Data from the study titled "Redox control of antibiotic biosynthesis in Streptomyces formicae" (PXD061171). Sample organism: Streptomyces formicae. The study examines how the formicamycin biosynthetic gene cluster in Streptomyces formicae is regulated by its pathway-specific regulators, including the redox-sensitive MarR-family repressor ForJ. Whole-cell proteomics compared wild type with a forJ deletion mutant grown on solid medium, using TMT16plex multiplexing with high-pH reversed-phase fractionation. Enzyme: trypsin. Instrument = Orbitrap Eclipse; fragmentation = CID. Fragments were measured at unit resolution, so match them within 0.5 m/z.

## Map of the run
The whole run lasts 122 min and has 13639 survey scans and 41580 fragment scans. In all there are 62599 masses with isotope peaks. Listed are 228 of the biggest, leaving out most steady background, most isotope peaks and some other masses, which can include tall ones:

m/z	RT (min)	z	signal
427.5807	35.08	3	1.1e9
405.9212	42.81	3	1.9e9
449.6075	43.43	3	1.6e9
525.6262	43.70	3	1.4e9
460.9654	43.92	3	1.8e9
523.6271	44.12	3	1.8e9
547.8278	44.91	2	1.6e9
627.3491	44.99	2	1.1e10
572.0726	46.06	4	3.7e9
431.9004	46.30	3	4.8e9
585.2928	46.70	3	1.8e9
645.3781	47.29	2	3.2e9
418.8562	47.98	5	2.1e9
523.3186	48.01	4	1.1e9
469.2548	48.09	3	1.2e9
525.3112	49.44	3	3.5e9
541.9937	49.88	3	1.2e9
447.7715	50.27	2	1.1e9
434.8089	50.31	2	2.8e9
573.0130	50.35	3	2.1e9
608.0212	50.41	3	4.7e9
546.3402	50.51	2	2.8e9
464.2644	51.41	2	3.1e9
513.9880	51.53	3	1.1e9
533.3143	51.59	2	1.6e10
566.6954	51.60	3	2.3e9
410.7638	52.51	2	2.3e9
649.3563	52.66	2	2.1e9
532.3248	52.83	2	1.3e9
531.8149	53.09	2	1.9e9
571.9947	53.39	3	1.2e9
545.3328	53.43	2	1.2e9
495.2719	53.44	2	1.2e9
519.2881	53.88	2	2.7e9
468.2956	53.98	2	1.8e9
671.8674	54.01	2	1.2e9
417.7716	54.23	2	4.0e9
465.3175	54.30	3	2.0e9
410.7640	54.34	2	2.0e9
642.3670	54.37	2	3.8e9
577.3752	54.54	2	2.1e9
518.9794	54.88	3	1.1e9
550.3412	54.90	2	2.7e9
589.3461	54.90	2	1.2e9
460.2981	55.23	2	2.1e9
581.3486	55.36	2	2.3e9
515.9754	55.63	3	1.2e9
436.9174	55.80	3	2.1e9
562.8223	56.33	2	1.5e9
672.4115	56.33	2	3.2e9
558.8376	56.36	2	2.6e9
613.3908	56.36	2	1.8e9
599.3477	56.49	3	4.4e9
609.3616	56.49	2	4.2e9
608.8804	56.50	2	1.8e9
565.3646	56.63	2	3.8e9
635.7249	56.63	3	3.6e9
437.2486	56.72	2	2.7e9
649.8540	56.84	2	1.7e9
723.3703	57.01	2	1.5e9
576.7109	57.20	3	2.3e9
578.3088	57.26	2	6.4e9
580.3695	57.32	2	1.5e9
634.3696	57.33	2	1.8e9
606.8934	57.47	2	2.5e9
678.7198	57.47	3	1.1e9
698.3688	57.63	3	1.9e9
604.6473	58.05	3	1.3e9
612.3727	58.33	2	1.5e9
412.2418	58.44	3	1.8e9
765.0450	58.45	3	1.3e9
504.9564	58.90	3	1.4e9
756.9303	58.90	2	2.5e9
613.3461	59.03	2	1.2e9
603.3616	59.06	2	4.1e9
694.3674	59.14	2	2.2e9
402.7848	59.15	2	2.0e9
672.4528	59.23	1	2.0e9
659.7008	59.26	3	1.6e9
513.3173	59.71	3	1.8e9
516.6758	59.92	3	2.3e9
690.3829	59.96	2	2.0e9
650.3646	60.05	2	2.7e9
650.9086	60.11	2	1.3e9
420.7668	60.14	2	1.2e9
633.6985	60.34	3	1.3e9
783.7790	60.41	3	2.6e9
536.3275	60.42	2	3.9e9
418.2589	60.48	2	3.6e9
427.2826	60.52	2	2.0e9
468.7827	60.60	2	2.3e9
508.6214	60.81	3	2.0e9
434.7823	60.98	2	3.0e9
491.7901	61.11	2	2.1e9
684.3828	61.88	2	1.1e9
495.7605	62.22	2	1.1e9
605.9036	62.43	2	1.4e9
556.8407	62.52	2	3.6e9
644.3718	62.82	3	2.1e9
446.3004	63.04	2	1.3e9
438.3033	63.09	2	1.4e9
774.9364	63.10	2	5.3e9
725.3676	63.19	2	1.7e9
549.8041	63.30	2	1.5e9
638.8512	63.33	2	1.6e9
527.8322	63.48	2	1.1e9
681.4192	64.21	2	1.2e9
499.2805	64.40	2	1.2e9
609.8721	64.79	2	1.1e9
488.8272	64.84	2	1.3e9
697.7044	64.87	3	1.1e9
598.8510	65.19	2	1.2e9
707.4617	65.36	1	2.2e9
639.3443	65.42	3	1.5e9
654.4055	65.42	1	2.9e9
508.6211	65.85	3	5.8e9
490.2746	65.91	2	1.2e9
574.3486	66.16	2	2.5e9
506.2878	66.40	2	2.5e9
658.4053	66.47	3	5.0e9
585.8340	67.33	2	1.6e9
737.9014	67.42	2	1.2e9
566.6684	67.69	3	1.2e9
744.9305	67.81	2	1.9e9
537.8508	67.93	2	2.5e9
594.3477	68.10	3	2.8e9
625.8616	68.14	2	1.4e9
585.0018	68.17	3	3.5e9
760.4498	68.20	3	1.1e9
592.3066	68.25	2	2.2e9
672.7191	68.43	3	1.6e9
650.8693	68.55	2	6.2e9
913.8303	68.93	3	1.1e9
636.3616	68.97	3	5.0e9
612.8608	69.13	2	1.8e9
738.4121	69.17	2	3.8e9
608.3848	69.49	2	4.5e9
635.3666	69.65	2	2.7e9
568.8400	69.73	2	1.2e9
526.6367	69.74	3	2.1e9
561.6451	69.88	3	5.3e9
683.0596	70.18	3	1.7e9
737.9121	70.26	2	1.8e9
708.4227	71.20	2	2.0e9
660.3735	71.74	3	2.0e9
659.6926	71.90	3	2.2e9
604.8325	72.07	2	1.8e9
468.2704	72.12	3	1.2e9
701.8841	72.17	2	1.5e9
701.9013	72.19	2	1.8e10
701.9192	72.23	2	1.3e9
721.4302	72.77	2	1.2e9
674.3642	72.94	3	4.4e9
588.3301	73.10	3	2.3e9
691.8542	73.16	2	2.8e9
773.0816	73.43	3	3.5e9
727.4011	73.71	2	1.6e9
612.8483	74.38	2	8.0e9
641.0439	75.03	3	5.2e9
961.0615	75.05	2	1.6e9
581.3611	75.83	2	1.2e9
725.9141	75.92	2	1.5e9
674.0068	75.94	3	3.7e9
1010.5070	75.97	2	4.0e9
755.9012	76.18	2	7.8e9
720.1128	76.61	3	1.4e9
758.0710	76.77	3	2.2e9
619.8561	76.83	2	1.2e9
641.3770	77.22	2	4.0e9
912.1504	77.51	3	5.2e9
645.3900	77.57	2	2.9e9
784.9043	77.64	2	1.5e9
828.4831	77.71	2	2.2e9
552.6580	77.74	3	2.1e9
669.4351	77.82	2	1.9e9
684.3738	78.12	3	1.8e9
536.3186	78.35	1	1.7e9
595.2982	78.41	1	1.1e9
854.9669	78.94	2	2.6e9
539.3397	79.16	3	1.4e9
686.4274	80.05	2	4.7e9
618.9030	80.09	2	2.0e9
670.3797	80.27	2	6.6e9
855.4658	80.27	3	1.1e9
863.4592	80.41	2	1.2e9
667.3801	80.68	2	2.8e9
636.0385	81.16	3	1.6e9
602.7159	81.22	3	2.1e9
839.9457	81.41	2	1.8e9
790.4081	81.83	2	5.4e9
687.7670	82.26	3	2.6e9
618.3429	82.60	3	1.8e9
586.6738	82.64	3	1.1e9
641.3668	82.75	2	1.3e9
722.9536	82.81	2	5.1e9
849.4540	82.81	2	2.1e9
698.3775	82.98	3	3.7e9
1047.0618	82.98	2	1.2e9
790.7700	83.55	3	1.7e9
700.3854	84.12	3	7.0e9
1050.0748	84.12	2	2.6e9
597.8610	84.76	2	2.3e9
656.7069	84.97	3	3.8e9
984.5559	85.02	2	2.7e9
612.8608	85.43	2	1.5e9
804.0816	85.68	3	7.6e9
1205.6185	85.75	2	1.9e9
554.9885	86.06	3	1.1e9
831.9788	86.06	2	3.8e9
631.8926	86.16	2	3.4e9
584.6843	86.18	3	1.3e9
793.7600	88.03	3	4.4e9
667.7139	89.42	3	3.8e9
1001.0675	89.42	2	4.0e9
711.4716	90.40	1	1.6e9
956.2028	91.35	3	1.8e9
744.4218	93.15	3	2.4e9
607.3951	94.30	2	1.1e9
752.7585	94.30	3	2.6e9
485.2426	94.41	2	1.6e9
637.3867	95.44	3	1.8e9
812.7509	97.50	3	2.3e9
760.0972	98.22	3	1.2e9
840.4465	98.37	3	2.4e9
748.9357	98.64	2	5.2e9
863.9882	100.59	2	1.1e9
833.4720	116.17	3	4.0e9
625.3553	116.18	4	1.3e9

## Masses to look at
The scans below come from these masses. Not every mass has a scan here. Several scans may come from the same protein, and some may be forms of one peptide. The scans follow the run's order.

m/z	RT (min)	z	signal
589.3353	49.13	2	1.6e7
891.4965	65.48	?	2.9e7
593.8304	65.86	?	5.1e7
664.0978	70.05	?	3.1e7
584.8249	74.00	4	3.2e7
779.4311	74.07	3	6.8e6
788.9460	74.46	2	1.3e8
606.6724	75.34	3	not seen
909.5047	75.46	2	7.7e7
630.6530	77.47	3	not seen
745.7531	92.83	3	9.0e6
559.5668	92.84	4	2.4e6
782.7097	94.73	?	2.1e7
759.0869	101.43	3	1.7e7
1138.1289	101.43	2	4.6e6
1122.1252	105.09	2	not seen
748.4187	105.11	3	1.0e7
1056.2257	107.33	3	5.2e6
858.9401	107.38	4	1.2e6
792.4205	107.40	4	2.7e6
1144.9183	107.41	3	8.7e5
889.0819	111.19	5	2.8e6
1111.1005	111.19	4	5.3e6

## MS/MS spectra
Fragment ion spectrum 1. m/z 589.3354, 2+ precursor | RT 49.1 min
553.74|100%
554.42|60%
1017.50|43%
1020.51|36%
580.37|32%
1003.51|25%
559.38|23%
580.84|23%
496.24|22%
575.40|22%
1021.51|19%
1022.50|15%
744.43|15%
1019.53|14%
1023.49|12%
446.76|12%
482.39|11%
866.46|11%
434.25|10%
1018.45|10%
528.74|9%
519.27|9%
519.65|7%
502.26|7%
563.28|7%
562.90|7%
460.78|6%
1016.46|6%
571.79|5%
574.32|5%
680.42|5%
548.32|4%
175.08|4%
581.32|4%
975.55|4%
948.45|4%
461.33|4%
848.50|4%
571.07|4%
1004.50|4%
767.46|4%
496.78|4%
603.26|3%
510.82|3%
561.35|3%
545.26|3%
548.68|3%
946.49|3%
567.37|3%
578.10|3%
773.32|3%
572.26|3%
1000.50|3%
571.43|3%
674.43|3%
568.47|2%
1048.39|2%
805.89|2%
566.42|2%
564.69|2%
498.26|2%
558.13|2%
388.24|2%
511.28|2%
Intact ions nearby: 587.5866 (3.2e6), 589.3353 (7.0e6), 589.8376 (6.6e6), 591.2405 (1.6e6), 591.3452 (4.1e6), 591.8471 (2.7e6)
Peaks accounted for: 175.08: y1 +R | 498.26: y4 +SVH | 744.43: y6 +FV | 434.25: b1 +[+304.2071]-E | 680.42: b3 +FV | 767.46: b4 +S | 866.46: b5 +V | 1003.51: b6 +H | 563.28: b2-18 | 848.50: b5-18 | 975.55: a6 | 580.37: prec-18(2+) | 1004.50: b6+i
Assignment: [+304.2071]-EFVSVHR (prob. 0.95)

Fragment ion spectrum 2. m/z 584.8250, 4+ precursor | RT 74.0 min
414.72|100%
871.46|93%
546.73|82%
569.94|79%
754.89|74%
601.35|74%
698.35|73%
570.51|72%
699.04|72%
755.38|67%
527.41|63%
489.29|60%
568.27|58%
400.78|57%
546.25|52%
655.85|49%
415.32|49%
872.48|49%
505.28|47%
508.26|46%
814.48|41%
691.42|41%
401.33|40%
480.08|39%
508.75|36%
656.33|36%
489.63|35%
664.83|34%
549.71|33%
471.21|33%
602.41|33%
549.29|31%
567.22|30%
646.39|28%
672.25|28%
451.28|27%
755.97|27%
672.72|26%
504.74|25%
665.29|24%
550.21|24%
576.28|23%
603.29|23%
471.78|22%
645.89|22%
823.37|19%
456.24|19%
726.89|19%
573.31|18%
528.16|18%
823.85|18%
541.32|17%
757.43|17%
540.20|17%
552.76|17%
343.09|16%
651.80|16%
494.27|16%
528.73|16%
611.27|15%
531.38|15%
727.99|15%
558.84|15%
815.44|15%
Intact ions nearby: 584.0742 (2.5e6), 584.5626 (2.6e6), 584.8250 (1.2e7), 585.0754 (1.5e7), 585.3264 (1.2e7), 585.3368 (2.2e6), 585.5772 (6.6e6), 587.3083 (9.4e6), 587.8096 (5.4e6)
Peaks accounted for: 401.33: y3 +LLR | 601.35: y5 +AE | 757.43: y7 +GV | 814.48: y8 +G | 871.46: y9 +G | 504.74: y10(2+) +H | 540.20: y11(2+) +A | 698.35: y14(2+) +NTT | 754.89: y15(2+) +I | 823.37: y16(2+) +H | 505.28: b2 +[+304.2071]-TV | 691.42: b3 +W | 414.72: b4(2+) +H | 664.83: b9(2+) | 602.41: y5+i | 815.44: y8+i | 872.48: y9+i
Assignment: [+304.2071]-TVWHINTTAHGGGVAELLR (prob. 0.99)

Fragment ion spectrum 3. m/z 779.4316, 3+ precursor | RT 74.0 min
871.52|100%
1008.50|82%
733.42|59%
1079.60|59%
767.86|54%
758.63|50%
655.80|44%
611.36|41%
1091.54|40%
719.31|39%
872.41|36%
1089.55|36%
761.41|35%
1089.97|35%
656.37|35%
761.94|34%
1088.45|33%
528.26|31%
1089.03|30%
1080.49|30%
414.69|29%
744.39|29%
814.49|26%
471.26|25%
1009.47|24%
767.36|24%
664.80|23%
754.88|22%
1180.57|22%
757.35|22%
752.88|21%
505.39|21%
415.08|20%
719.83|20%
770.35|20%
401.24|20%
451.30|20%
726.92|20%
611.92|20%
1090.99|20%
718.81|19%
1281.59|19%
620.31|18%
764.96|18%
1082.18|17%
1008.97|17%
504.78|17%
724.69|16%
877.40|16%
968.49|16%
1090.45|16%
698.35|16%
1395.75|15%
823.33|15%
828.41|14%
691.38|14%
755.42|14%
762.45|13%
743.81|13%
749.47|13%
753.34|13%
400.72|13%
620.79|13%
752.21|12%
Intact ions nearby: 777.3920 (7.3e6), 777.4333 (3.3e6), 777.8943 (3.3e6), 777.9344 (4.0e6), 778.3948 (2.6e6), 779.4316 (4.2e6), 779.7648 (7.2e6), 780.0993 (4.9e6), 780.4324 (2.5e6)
Same neutral mass as scan 2, in a different charge state and at about the same time. Shared peaks include that scan's y3, y7, y8, y9, y10(2+), y14(2+), y15(2+) and y16(2+).
Peaks accounted for: 401.24: y3 +LLR | 757.35: y7 | 814.49: y8 +G | 871.52: y9 +G | 1008.50: y10 +H | 504.78: y10(2+) | 1079.60: y11 +A | 1180.57: y12 +T | 1281.59: y13 +T | 1395.75: y14 +N | 698.35: y14(2+) | 754.88: y15(2+) +I | 823.33: y16(2+) +H | 611.36: y17(3+) +W | 505.39: b2 +[+304.2071]-TV | 691.38: b3 +W | 828.41: b4 +H | 414.69: b4(2+) | 471.26: b5(2+) +I | 528.26: b6(2+) +N | 664.80: b9(2+) +TTA | 733.42: b10(2+) +H | 761.94: b11(2+) +G | 968.49: b16(2+) | 752.88: b11-18(2+) | 872.41: y9+i | 1080.49: y11+i
Assignment: [+304.2071]-TVWHINTTAHGGGVAELLR (prob. 0.99)

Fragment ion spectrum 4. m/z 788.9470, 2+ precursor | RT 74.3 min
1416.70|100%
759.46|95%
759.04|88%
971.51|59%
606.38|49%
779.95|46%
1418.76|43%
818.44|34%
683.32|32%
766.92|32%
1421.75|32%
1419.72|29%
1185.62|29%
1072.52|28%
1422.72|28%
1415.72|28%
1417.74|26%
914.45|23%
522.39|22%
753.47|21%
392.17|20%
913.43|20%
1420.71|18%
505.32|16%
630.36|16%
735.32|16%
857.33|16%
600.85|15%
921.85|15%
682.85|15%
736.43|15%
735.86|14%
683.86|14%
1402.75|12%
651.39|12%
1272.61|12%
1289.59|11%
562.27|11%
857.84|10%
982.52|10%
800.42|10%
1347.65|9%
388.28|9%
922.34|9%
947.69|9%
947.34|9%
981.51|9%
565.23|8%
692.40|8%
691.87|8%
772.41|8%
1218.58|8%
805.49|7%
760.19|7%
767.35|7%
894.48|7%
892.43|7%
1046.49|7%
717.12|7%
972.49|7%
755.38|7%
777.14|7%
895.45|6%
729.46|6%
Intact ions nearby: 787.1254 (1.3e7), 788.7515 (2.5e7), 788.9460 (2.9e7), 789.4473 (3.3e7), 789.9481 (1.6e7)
Peaks accounted for: 630.36: y6 | 759.46: y7 +E | 971.51: y9 +PD | 1072.52: y10 +T | 1185.62: y11 +L | 392.17: b1 +[+304.2071]-S | 505.32: b2 +L | 606.38: b3 +T | 818.44: b5 +PD | 947.34: b6 +E | 1046.49: b7 +V | 1218.58: b9 +TA | 1289.59: b10 +A | 1402.75: b11 +L | 800.42: b5-18 | 779.95: prec-18(2+) | 972.49: y9+i
Assignment: [+304.2071]-SLTPDEVTAALR (prob. 0.99)

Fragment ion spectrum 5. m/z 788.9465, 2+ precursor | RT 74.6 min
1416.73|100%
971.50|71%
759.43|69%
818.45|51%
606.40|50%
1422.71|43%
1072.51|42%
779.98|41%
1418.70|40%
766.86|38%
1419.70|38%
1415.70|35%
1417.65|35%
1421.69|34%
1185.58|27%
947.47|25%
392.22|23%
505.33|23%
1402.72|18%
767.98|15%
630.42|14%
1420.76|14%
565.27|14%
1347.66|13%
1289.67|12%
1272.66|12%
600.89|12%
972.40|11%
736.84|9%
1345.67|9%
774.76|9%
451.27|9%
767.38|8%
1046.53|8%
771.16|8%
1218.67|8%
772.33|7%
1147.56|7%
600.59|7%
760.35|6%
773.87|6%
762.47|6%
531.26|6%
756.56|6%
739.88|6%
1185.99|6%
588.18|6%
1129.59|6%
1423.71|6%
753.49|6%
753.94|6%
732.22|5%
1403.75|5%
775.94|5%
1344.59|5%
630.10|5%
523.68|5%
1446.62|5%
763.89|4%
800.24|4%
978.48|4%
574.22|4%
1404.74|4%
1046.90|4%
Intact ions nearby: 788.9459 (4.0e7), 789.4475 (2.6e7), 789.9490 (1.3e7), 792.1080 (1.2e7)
Same precursor as scan 4 and at about the same time. The peaks in common include that scan's b9, b10, b11, y6, y7, y9, y10 and y11.
Peaks accounted for: 531.26: y5 | 630.42: y6 +V | 759.43: y7 +E | 971.50: y9 +PD | 1072.51: y10 +T | 1185.58: y11 +L | 392.22: b1 +[+304.2071]-S | 505.33: b2 +L | 606.40: b3 +T | 818.45: b5 +PD | 947.47: b6 +E | 1046.53: b7 +V | 1147.56: b8 +T | 1218.67: b9 +A | 1289.67: b10 +A | 1402.72: b11 +L | 1129.59: b8-18 | 1272.66: b10-17 | 779.98: prec-18(2+) | 760.35: y7+i | 972.40: y9+i | 1403.75: b11+i
Assignment: [+304.2071]-SLTPDEVTAALR (prob. 0.99)

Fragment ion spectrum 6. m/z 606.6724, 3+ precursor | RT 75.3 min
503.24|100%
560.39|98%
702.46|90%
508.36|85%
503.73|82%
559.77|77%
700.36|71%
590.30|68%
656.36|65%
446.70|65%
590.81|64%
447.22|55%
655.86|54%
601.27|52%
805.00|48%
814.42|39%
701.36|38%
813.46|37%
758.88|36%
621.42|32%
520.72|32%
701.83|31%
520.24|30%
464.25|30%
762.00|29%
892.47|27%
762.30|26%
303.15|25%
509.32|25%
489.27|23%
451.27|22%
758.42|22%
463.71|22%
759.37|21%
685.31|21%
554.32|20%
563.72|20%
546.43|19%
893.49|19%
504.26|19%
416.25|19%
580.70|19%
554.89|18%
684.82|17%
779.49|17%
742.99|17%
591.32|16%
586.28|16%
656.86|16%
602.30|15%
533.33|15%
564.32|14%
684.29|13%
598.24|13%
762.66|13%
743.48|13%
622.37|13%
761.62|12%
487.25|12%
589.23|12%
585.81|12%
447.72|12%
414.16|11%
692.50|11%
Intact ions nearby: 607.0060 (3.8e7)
Peaks accounted for: 303.15: y2 +QR | 416.25: y3 +L | 487.25: y4 +A | 601.27: y5 +N | 700.36: y6 +V | 813.46: y7 +L | 463.71: y8(2+) +L | 892.47: b6 | 503.24: b7(2+) +L | 559.77: b8(2+) +L | 701.83: b11(2+) +VNA | 758.88: b12(2+) +L | 602.30: y5+i | 701.36: y6+i | 893.49: b6+i
Assignment: [+304.2071]-DTEGNALLVNALQR (prob. 0.90)

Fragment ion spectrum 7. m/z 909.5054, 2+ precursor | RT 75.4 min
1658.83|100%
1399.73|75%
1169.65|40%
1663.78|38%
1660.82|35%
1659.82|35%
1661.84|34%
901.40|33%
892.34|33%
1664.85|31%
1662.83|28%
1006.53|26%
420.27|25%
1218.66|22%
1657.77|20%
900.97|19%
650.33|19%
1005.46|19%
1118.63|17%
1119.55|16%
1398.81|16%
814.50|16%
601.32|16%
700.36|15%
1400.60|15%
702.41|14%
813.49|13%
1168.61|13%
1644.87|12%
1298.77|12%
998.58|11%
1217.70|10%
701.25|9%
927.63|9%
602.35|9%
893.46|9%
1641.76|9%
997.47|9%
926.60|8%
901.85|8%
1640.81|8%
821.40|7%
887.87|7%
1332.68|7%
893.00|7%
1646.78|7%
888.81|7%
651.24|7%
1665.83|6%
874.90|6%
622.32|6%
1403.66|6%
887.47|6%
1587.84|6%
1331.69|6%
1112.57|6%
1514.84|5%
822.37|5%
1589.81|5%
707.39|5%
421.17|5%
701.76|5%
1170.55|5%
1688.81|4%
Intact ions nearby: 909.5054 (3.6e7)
Same neutral mass as scan 6, at another charge and at about the same time. The peaks in common include that scan's b6, y5, y6 and y7.
Peaks accounted for: 601.32: y5 | 700.36: y6 +V | 813.49: y7 +L | 926.60: y8 +L | 997.47: y9 +A | 1168.61: y11 +GN | 1398.81: y13 +TE | 420.27: b1 +[+304.2071]-D | 650.33: b3 +TE | 707.39: b4 +G | 821.40: b5 +N | 892.34: b6 +A | 1005.46: b7 +L | 1118.63: b8 +L | 1217.70: b9 +V | 1331.69: b10 +N | 622.32: a3 | 901.40: prec-17(2+) | 421.17: b1+i | 651.24: b3+i | 701.25: y6+i
Assignment: [+304.2071]-DTEGNALLVNALQR (prob. 0.99)

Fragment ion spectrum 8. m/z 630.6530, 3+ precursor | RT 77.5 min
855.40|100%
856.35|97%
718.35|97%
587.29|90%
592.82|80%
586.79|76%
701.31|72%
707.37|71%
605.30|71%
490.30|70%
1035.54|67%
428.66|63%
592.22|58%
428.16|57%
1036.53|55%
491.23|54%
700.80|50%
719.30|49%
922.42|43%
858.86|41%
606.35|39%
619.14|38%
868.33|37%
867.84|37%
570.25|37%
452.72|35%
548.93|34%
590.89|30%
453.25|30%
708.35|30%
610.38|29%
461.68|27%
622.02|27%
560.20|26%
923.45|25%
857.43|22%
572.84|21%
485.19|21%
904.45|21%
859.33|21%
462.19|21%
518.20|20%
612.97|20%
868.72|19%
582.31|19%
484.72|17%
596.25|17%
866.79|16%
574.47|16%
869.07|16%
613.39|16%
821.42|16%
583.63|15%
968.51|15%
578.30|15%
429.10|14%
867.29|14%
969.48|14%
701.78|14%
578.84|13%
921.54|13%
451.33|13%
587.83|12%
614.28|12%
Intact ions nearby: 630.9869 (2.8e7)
Peaks accounted for: 490.30: y3 +WER | 605.30: y4 +D | 718.35: y5 +I | 855.40: y6 +H | 428.66: y6(2+) | 968.51: y7 +L | 484.72: y7(2+) | 707.37: b3 +[+304.2071]-WTD | 821.42: b4 +N | 922.42: b5 +T | 1035.54: b6 +L | 518.20: b6(2+) | 586.79: b7(2+) +H | 858.86: b11(2+) | 904.45: b5-18 | 592.22: y9(2+) or b2 | 700.80: b9(2+) or y11(2+) | 708.35: b3+i | 719.30: y5+i | 923.45: b5+i | 1036.53: b6+i
Assignment: [+304.2071]-WTDNTLHIDWER (prob. 0.99)

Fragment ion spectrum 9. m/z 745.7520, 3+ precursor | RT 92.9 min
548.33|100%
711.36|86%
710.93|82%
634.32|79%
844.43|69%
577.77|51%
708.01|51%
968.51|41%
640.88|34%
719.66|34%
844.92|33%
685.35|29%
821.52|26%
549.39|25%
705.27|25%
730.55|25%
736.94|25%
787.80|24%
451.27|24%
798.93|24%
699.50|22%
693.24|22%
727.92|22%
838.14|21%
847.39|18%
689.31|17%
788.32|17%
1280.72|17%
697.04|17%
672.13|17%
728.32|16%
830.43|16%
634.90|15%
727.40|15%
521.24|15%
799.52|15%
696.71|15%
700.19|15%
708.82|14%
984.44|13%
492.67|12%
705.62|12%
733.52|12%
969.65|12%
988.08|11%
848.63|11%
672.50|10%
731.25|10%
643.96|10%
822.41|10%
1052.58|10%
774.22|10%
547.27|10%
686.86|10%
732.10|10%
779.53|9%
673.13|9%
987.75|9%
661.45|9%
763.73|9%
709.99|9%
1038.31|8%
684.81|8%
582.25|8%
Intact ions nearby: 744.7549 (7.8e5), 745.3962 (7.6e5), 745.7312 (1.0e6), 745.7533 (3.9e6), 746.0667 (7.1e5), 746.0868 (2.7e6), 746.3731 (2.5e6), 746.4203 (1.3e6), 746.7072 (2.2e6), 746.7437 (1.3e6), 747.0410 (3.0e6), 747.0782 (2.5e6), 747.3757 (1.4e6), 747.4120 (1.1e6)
Peaks accounted for: 451.27: y1 +K[+304.2071] | 548.33: y2 +P | 661.45: y3 +L | 821.52: y4 +C[+57.0215] | 968.51: y5 +F | 730.55: y10(2+) | 847.39: b6 | 984.44: b7 +H | 492.67: b7(2+) | 521.24: b8(2+) +G | 577.77: b9(2+) +L | 634.32: b10(2+) +L | 708.01: b11(2+) +F | 787.80: b12(2+) +C[+57.0215] | 844.43: y12(2+) or b13(2+) | 549.39: y2+i | 822.41: y4+i | 969.65: y5+i
Assignment: [+304.2071]-DAGDLAHGLLFC[+57.0215]LPK[+304.2071] (prob. 0.99)

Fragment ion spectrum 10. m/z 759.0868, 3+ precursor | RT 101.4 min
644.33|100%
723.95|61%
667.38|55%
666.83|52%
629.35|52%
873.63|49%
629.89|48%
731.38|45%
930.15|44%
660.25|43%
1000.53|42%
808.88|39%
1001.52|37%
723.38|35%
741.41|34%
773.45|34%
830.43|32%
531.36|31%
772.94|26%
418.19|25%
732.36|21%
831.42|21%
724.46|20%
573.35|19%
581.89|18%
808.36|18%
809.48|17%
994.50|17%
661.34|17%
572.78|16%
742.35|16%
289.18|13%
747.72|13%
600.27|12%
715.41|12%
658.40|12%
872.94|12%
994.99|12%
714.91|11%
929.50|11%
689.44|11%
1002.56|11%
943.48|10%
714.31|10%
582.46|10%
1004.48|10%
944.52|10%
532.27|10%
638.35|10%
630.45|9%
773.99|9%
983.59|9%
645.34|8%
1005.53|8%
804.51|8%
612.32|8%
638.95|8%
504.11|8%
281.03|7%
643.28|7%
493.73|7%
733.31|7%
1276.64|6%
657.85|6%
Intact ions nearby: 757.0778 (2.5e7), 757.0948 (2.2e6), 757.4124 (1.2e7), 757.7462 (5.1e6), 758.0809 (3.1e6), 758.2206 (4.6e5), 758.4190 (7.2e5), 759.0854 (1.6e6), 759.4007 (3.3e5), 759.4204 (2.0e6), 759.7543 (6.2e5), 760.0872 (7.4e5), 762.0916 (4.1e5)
Peaks accounted for: 289.18: y2 +NR | 418.19: y3 +E | 531.36: y4 +L | 660.25: y5 +E | 731.38: y6 +A | 830.43: y7 +V | 943.48: y8 +I | 1000.53: y9 +G | 689.44: b4 | 804.51: b5 +D | 1004.48: b7 +SL | 581.89: b9(2+) +GT | 638.35: b10(2+) +L | 666.83: b11(2+) +G | 723.38: b12(2+) +I | 772.94: b13(2+) +V | 808.88: b14(2+) +A | 872.94: b15(2+) +E | 929.50: b16(2+) +L | 994.50: b17(2+) +E | 643.28: y5-17 | 572.78: b9-18(2+) | 629.35: b10-18(2+) | 657.85: b11-18(2+) | 714.31: y6-17 or b12-18(2+) | 532.27: y4+i | 661.34: y5+i | 732.36: y6+i | 831.42: y7+i
Assignment: [+304.2071]-DLGVDSLGTLGIVAELENR (prob. 0.99)

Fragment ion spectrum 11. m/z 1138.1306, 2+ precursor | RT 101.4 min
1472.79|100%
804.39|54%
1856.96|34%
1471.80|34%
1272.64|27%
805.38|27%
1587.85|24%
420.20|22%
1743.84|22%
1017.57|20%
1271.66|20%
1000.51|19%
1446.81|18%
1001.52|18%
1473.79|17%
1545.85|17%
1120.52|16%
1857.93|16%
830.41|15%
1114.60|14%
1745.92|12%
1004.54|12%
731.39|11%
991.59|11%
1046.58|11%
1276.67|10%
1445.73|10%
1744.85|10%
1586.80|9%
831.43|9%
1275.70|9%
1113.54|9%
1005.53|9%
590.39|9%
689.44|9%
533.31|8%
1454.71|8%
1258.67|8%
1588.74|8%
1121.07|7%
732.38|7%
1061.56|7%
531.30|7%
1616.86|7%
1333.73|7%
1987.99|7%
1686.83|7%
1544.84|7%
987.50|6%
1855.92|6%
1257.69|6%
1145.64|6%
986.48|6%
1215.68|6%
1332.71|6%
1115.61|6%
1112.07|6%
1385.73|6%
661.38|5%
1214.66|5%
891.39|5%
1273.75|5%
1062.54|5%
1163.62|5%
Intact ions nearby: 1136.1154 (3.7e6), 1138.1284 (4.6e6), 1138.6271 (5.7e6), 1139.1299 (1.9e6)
Same neutral mass as scan 10, at another charge and at about the same time. Recurring here: scan 10's b4, b5, b7, y4, y6, y7 and y9.
Peaks accounted for: 531.30: y4 | 731.39: y6 +AE | 830.41: y7 +V | 1000.51: y9 +GI | 1113.54: y10 +L | 1214.66: y11 +T | 1271.66: y12 +G | 1471.80: y14 +SL | 1586.80: y15 +D | 1855.92: y18 +LGV | 420.20: b1 +[+304.2071]-D | 533.31: b2 +L | 590.39: b3 +G | 689.44: b4 +V | 804.39: b5 +D | 891.39: b6 +S | 1004.54: b7 +L | 1061.56: b8 +G | 1275.70: b10 +TL | 1332.71: b11 +G | 1445.73: b12 +I | 1544.84: b13 +V | 1454.71: y14-17 | 986.48: b7-18 | 987.50: b7-17 | 1145.64: b9-17 | 1257.69: b10-18 | 661.38: a4 | 1587.85: a14 | 805.38: b5+i | 831.43: y7+i | 1005.53: b7+i | 1062.54: b8+i
Assignment: [+304.2071]-DLGVDSLGTLGIVAELENR (prob. 0.99)

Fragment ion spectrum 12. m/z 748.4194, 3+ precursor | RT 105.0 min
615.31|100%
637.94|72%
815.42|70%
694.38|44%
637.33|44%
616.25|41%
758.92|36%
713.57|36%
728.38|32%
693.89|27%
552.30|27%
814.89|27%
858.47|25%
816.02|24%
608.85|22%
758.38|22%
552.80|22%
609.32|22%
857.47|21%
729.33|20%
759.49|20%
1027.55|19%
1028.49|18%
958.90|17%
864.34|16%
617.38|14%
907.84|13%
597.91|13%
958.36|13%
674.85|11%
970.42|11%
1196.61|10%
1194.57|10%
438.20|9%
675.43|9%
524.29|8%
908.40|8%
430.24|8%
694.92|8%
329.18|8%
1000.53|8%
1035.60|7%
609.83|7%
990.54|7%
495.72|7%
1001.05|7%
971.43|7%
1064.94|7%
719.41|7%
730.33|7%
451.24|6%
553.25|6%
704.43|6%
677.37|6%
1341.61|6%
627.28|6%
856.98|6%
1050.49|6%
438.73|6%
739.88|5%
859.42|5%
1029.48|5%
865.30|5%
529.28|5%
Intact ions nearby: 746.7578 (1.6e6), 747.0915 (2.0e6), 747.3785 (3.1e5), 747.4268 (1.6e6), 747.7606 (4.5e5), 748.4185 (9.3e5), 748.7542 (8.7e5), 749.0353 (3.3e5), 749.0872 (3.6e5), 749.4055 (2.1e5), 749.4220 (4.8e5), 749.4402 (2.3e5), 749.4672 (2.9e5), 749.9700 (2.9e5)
Peaks accounted for: 615.31: y5 | 728.38: y6 +L | 857.47: y7 +E | 970.42: y8 +L | 1027.55: y9 +G | 627.28: y11(2+) +LL | 990.54: b7 | 608.85: b9(2+) +LL | 637.33: b10(2+) +G | 694.38: b11(2+) +L | 758.92: b12(2+) +E | 815.42: b13(2+) +L | 677.37: a4 | 616.25: y5+i | 971.43: y8+i
Assignment: [+304.2071]-VTEAAVDLLGLELPDDIR (prob. 0.90)

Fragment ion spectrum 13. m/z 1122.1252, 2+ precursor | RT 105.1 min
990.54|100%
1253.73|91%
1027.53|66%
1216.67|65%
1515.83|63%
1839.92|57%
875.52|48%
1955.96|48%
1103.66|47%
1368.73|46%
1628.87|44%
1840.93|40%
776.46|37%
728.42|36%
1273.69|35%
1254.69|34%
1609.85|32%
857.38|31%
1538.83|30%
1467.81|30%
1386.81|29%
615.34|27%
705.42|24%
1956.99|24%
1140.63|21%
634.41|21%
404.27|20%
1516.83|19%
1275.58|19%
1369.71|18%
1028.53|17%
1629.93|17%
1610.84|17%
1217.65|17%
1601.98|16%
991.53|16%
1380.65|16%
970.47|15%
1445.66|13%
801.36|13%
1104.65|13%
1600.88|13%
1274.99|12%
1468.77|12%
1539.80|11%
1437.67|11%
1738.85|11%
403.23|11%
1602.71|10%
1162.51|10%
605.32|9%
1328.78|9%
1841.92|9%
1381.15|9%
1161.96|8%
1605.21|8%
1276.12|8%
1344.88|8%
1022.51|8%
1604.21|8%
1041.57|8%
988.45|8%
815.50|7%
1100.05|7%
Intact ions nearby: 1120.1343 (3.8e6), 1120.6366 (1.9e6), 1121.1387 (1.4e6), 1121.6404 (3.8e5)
The same neutral mass as scan 12, in a different charge state and at about the same time. Recurring here: scan 12's b7, y5, y6, y7, y8 and y9.
Peaks accounted for: 403.23: y3 +DIR | 615.34: y5 +PD | 728.42: y6 +L | 857.38: y7 +E | 970.47: y8 +L | 1027.53: y9 +G | 1140.63: y10 +L | 1253.73: y11 +L | 1368.73: y12 +D | 1467.81: y13 +V | 1538.83: y14 +A | 1609.85: y15 +A | 1738.85: y16 +E | 1839.92: y17 +T | 404.27: b1 +[+304.2071]-V | 634.41: b3 +TE | 705.42: b4 +A | 776.46: b5 +A | 875.52: b6 +V | 990.54: b7 +D | 1103.66: b8 +L | 1216.67: b9 +L | 1273.69: b10 +G | 1386.81: b11 +L | 1515.83: b12 +E | 1628.87: b13 +L | 1955.96: b16 +PDD | 991.53: b7+i | 1028.53: y9+i | 1104.65: b8+i | 1217.65: b9+i | 1254.69: y11+i | 1369.71: y12+i | 1468.77: y13+i | 1516.83: b12+i | 1539.80: y14+i | 1610.84: y15+i | 1629.93: b13+i | 1956.99: b16+i
Assignment: [+304.2071]-VTEAAVDLLGLELPDDIR (prob. 0.99)

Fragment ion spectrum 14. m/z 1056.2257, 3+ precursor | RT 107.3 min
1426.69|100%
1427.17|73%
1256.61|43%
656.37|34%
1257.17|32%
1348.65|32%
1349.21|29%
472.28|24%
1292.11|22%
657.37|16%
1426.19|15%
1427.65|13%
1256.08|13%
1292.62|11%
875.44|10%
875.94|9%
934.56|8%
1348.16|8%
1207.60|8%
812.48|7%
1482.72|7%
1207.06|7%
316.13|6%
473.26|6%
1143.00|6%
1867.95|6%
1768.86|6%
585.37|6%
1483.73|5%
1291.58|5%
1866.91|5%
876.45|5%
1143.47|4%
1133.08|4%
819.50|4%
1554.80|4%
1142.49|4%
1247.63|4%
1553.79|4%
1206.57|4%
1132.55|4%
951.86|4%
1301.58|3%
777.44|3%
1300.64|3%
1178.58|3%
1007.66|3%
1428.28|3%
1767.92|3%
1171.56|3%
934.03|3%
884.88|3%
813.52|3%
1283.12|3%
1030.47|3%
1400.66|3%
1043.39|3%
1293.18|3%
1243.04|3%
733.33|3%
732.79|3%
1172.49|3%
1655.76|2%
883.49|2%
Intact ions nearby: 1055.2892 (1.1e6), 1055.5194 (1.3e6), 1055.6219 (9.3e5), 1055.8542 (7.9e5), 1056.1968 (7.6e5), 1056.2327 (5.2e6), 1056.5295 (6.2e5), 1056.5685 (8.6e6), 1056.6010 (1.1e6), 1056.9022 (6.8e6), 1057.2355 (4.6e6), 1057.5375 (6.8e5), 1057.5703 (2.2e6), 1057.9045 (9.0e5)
Peaks accounted for: 316.13: y3 +PAE | 472.28: y4 +R | 585.37: y5 +L | 656.37: y6 +A | 812.48: y8 +GV | 883.49: y9 +A | 1043.39: y10 +C[+57.0215] | 1171.56: y11 +Q | 1300.64: y12 +E | 1482.72: b11 | 1553.79: b12 +A | 1767.92: b14 +TL | 1866.91: b15 +V | 934.03: b15(2+) | 1142.49: b18(2+) +EQC[+57.0215] | 1206.57: b20(2+) +AG | 1256.61: b21(2+) +V | 1292.11: b22(2+) +A | 1348.65: b23(2+) +L | 1426.69: b24(2+) +R | 875.44: b6 or b14-18(2+) | 473.26: y4+i | 657.37: y6+i | 813.52: y8+i | 1172.49: y11+i | 1301.58: y12+i | 1483.73: b11+i | 1554.80: b12+i | 1867.95: b15+i
Assignment: [+304.2071]-TTGTPLTYETLATLVEQC[+57.0215]AGVALRPAE (prob. 0.99)

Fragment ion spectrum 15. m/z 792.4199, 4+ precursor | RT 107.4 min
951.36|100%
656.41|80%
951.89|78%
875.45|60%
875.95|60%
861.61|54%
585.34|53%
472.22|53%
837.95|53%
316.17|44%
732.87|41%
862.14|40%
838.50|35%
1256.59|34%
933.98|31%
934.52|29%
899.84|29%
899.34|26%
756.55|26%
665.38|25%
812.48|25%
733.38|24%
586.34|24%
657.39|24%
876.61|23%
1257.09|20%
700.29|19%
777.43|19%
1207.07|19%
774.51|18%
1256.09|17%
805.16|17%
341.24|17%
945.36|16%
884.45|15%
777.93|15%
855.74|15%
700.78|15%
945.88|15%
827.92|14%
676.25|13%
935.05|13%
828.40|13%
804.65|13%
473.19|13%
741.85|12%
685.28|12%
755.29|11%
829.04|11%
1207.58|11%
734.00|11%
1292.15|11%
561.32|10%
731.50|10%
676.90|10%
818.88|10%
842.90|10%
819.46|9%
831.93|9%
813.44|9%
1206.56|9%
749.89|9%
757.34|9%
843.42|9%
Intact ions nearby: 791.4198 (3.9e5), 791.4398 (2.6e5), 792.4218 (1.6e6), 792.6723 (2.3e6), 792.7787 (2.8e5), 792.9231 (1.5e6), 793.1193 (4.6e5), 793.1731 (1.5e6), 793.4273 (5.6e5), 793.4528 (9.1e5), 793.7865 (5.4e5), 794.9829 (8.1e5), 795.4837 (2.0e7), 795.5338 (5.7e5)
The same neutral mass as scan 14, in a different charge state and at about the same time. Shared peaks include scan 14's b20(2+), b21(2+), b22(2+), y3, y4, y5, y6 and y8.
Peaks accounted for: 316.17: y3 +PAE | 472.22: y4 +R | 585.34: y5 +L | 656.41: y6 +A | 812.48: y8 +GV | 700.29: y13(2+) | 842.90: y16(2+) +ATL | 899.84: y17(2+) +L | 665.38: b4 | 827.92: b13(2+) | 884.45: b14(2+) +L | 933.98: b15(2+) +V | 1206.56: b20(2+) | 1256.59: b21(2+) +V | 1292.15: b22(2+) +A | 875.45: b6 or b14-18(2+) | 473.19: y4+i | 586.34: y5+i | 657.39: y6+i | 813.44: y8+i
Assignment: [+304.2071]-TTGTPLTYETLATLVEQC[+57.0215]AGVALRPAE (prob. 0.99)

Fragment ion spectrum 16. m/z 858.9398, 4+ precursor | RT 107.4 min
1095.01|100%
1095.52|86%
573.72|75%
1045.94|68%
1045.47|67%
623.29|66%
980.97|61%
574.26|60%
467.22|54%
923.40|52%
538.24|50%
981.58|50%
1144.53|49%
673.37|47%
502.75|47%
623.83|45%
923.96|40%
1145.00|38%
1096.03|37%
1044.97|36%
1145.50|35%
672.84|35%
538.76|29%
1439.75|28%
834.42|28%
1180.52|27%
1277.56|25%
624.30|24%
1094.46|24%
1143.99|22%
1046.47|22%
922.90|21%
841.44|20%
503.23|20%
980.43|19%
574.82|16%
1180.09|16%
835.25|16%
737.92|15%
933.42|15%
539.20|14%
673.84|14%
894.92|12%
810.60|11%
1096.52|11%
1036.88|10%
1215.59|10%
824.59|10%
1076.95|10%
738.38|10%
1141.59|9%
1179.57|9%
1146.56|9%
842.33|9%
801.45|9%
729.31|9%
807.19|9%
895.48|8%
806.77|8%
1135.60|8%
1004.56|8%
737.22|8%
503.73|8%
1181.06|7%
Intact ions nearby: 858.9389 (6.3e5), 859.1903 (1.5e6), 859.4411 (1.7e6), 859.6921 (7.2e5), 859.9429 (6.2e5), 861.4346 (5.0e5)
Peaks accounted for: 801.45: y14(2+) | 894.92: y16(2+) +AD | 923.40: y17(2+) +G | 980.97: y18(2+) +N[+0.9840] | 1045.47: y19(2+) +E | 1095.01: y20(2+) +V | 1144.53: y21(2+) +V | 1180.09: y22(2+) +A | 1215.59: y23(2+) +A | 810.60: y23(3+) | 834.42: b5 | 933.42: b6 +V | 1004.56: b7 +A | 737.22: b12(2+) | 835.25: b5+i
Assignment: [+304.2071]-EDIDGVAAAVVEN[+0.9840]GADTAVTVAPFHGFIWR (prob. 0.70) or another sequence or form (prob. 0.30)

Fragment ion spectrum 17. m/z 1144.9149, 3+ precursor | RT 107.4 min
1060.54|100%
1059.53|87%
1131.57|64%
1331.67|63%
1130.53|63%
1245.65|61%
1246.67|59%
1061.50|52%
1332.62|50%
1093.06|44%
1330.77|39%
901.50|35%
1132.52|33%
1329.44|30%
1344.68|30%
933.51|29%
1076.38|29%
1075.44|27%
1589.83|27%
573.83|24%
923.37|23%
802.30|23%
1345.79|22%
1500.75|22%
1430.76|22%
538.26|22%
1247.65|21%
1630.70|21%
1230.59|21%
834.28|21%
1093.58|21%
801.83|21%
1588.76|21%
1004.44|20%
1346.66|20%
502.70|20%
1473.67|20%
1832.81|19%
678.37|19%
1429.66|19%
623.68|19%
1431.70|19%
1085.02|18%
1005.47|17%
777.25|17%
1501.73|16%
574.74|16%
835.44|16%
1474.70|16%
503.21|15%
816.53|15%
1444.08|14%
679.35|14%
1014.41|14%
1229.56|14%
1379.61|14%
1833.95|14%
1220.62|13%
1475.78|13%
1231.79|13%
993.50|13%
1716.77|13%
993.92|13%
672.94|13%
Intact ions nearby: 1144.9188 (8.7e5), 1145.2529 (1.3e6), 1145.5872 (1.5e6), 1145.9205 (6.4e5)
Peaks accounted for: 678.37: y5 | 1059.53: y8 +PFH | 1130.53: y9 +A | 1229.56: y10 +V | 1330.77: y11 +T | 1429.66: y12 +V | 1500.75: y13 +A | 923.37: y17(2+) | 777.25: b4 | 933.51: b6 +GV | 1004.44: b7 +A | 1075.44: b8 +A | 538.26: b8(2+) | 1245.65: b10 +AV | 1344.68: b11 +V | 672.94: b11(2+) | 1473.67: b12 +E | 1588.76: b13 +N[+0.9840] | 993.50: b18-18(2+) | 1093.58: b20-18(2+) | 834.28: b5 or y24(3+) | 1716.77: y15 or b15 | 1246.67: b10+i | 1345.79: b11+i | 1474.70: b12+i | 1501.73: y13+i
Assignment: [+304.2071]-EDIDGVAAAVVEN[+0.9840]GADTAVTVAPFHGFIWR (prob. 0.30) or another sequence or form (prob. 0.70)

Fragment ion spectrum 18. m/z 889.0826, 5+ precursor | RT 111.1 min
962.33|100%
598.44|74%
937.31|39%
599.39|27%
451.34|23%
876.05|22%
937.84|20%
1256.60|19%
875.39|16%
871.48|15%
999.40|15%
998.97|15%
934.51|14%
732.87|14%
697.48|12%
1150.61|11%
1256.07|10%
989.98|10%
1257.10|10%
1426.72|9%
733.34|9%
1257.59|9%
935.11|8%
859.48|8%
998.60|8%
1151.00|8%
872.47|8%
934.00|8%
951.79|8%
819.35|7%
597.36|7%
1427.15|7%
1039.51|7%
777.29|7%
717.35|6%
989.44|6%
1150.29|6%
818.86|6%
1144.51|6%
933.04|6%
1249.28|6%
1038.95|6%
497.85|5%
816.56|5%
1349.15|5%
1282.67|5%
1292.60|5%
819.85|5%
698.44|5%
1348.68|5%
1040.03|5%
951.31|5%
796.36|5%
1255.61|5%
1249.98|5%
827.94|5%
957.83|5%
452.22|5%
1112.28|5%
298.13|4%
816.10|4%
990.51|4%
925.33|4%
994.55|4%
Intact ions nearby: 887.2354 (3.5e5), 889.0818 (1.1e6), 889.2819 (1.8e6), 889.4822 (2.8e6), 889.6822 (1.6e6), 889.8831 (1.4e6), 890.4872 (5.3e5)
Peaks accounted for: 451.34: y1 +K[+304.2071] | 598.44: y2 +F | 697.48: y3 +V | 994.55: y6 +PEA | 497.85: y6(2+) | 859.48: y21(3+) | 875.39: b6 | 998.60: b16(2+) | 1256.60: b21(2+) | 1426.72: b24(2+) +ALR | 1282.67: b22-18(2+) | 452.22: y1+i | 599.39: y2+i | 698.44: y3+i
Assignment: [+304.2071]-TTGTPLTYETLATLVEQC[+57.0215]AGVALRPAELADPEAVFK[+304.2071] (prob. 0.60) or another sequence or form (prob. 0.40)

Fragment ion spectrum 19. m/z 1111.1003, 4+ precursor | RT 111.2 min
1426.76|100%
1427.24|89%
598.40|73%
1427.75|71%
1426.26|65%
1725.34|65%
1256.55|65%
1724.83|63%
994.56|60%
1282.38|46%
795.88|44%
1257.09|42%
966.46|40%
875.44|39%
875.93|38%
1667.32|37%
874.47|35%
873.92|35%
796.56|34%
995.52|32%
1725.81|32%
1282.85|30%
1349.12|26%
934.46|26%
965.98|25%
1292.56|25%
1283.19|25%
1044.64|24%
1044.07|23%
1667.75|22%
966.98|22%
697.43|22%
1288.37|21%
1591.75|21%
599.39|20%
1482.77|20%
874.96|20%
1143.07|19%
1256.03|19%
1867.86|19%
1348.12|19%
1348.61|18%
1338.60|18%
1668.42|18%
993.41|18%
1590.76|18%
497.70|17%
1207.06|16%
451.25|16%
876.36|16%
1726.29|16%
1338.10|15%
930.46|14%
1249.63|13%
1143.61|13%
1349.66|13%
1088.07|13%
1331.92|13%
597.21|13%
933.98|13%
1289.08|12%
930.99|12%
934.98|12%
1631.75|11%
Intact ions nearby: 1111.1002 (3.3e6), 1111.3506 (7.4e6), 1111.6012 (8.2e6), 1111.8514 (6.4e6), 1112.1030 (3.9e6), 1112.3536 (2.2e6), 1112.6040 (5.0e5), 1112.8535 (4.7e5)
Relative to scan 14, this peptide measures about 1274.72 Da heavier. Recurring here: that scan's b11, b20(2+), b21(2+) and b24(2+). Moved by the same mass: that scan's y3 to 1590.76 (y12 here).
Peaks accounted for: 451.25: y1 +K[+304.2071] | 598.40: y2 +F | 697.43: y3 +V | 994.56: y6 +PEA | 497.70: y6(2+) | 1590.76: y12 | 795.88: y12(2+) | 873.92: y13(2+) +R | 965.98: y15(2+) +AL | 1044.07: y17(2+) +GV | 1288.37: y21(2+) | 1338.10: y22(2+) +V | 875.44: b6 | 1482.77: b11 | 1143.07: b18(2+) | 1207.06: b20(2+) +AG | 1256.55: b21(2+) +V | 1348.12: b23(2+) +AL | 1426.76: b24(2+) +R | 1631.75: b28(2+) | 1667.32: b29(2+) +A | 1724.83: b30(2+) +D | 1282.85: b22-18(2+) | 599.39: y2+i | 995.52: y6+i | 1591.75: y12+i
Assignment: [+304.2071]-TTGTPLTYETLATLVEQC[+57.0215]AGVALRPAELADPEAVFK[+304.2071] (prob. 0.90)

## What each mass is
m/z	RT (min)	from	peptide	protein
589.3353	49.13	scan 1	[+304.2071]-EFVSVHR	N-acylneuraminate cytidylyltransferase (A0A291QF02)
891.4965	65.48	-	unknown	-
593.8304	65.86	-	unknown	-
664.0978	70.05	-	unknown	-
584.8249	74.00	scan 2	[+304.2071]-TVWHINTTAHGGGVAELLR	Trehalose synthase (A0A291Q2I5)
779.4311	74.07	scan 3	[+304.2071]-TVWHINTTAHGGGVAELLR	Trehalose synthase (A0A291Q2I5)
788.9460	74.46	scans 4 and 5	[+304.2071]-SLTPDEVTAALR	Trehalose synthase (A0A291Q2I5)
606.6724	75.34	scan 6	[+304.2071]-DTEGNALLVNALQR	Trehalose synthase (A0A291Q2I5)
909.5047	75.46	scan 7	[+304.2071]-DTEGNALLVNALQR	Trehalose synthase (A0A291Q2I5)
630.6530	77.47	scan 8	[+304.2071]-WTDNTLHIDWER	Uncharacterized protein (A0A291Q325)
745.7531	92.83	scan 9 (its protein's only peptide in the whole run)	[+304.2071]-DAGDLAHGLLFC[+57.0215]LPK[+304.2071]	N-acetyltransferase domain-containing protein (A0A291Q0F5) (rests on one peptide)
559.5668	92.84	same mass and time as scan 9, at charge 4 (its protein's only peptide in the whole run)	[+304.2071]-DAGDLAHGLLFC[+57.0215]LPK[+304.2071]	N-acetyltransferase domain-containing protein (A0A291Q0F5) (rests on one peptide)
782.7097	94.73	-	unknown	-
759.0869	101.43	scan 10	[+304.2071]-DLGVDSLGTLGIVAELENR	PKS ACP (A0A291QJR8)
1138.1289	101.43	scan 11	[+304.2071]-DLGVDSLGTLGIVAELENR	PKS ACP (A0A291QJR8)
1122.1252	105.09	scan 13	[+304.2071]-VTEAAVDLLGLELPDDIR	Uncharacterized protein (A0A291Q325)
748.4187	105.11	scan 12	[+304.2071]-VTEAAVDLLGLELPDDIR	Uncharacterized protein (A0A291Q325)
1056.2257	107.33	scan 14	[+304.2071]-TTGTPLTYETLATLVEQC[+57.0215]AGVALRPAE	PKS ACP (A0A291QJR8)
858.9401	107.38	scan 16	[+304.2071]-EDIDGVAAAVVEN[+0.9840]GADTAVTVAPFHGFIWR (uncertain)	N-acylneuraminate cytidylyltransferase (A0A291QF02), if the peptide is right
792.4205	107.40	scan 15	[+304.2071]-TTGTPLTYETLATLVEQC[+57.0215]AGVALRPAE	PKS ACP (A0A291QJR8)
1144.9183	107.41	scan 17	[+304.2071]-EDIDGVAAAVVEN[+0.9840]GADTAVTVAPFHGFIWR (only a guess)	N-acylneuraminate cytidylyltransferase (A0A291QF02), if the peptide is right
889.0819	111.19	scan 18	[+304.2071]-TTGTPLTYETLATLVEQC[+57.0215]AGVALRPAELADPEAVFK[+304.2071] (uncertain)	PKS ACP (A0A291QJR8), if the peptide is right
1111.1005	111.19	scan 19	[+304.2071]-TTGTPLTYETLATLVEQC[+57.0215]AGVALRPAELADPEAVFK[+304.2071]	PKS ACP (A0A291QJR8)

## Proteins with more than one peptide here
- Scans 2, 3, 4, 5, 6 and 7: 3 peptides of Trehalose synthase (KY5_0700, A0A291Q2I5). These scans cover residues 25-43, 204-215 and 329-342 of its 447 residues.
- Scans 8, 12 and 13: 2 peptides of Uncharacterized protein (KY5_0905c, A0A291Q325). These scans cover residues 217-234 and 350-361 of its 467 residues.
- Scans 10, 11, 14, 15 and 19: 3 peptides of PKS ACP (KY5_6667c, A0A291QJR8). These scans cover residues 2-56 of its 96 residues. Scan 18 may belong here too.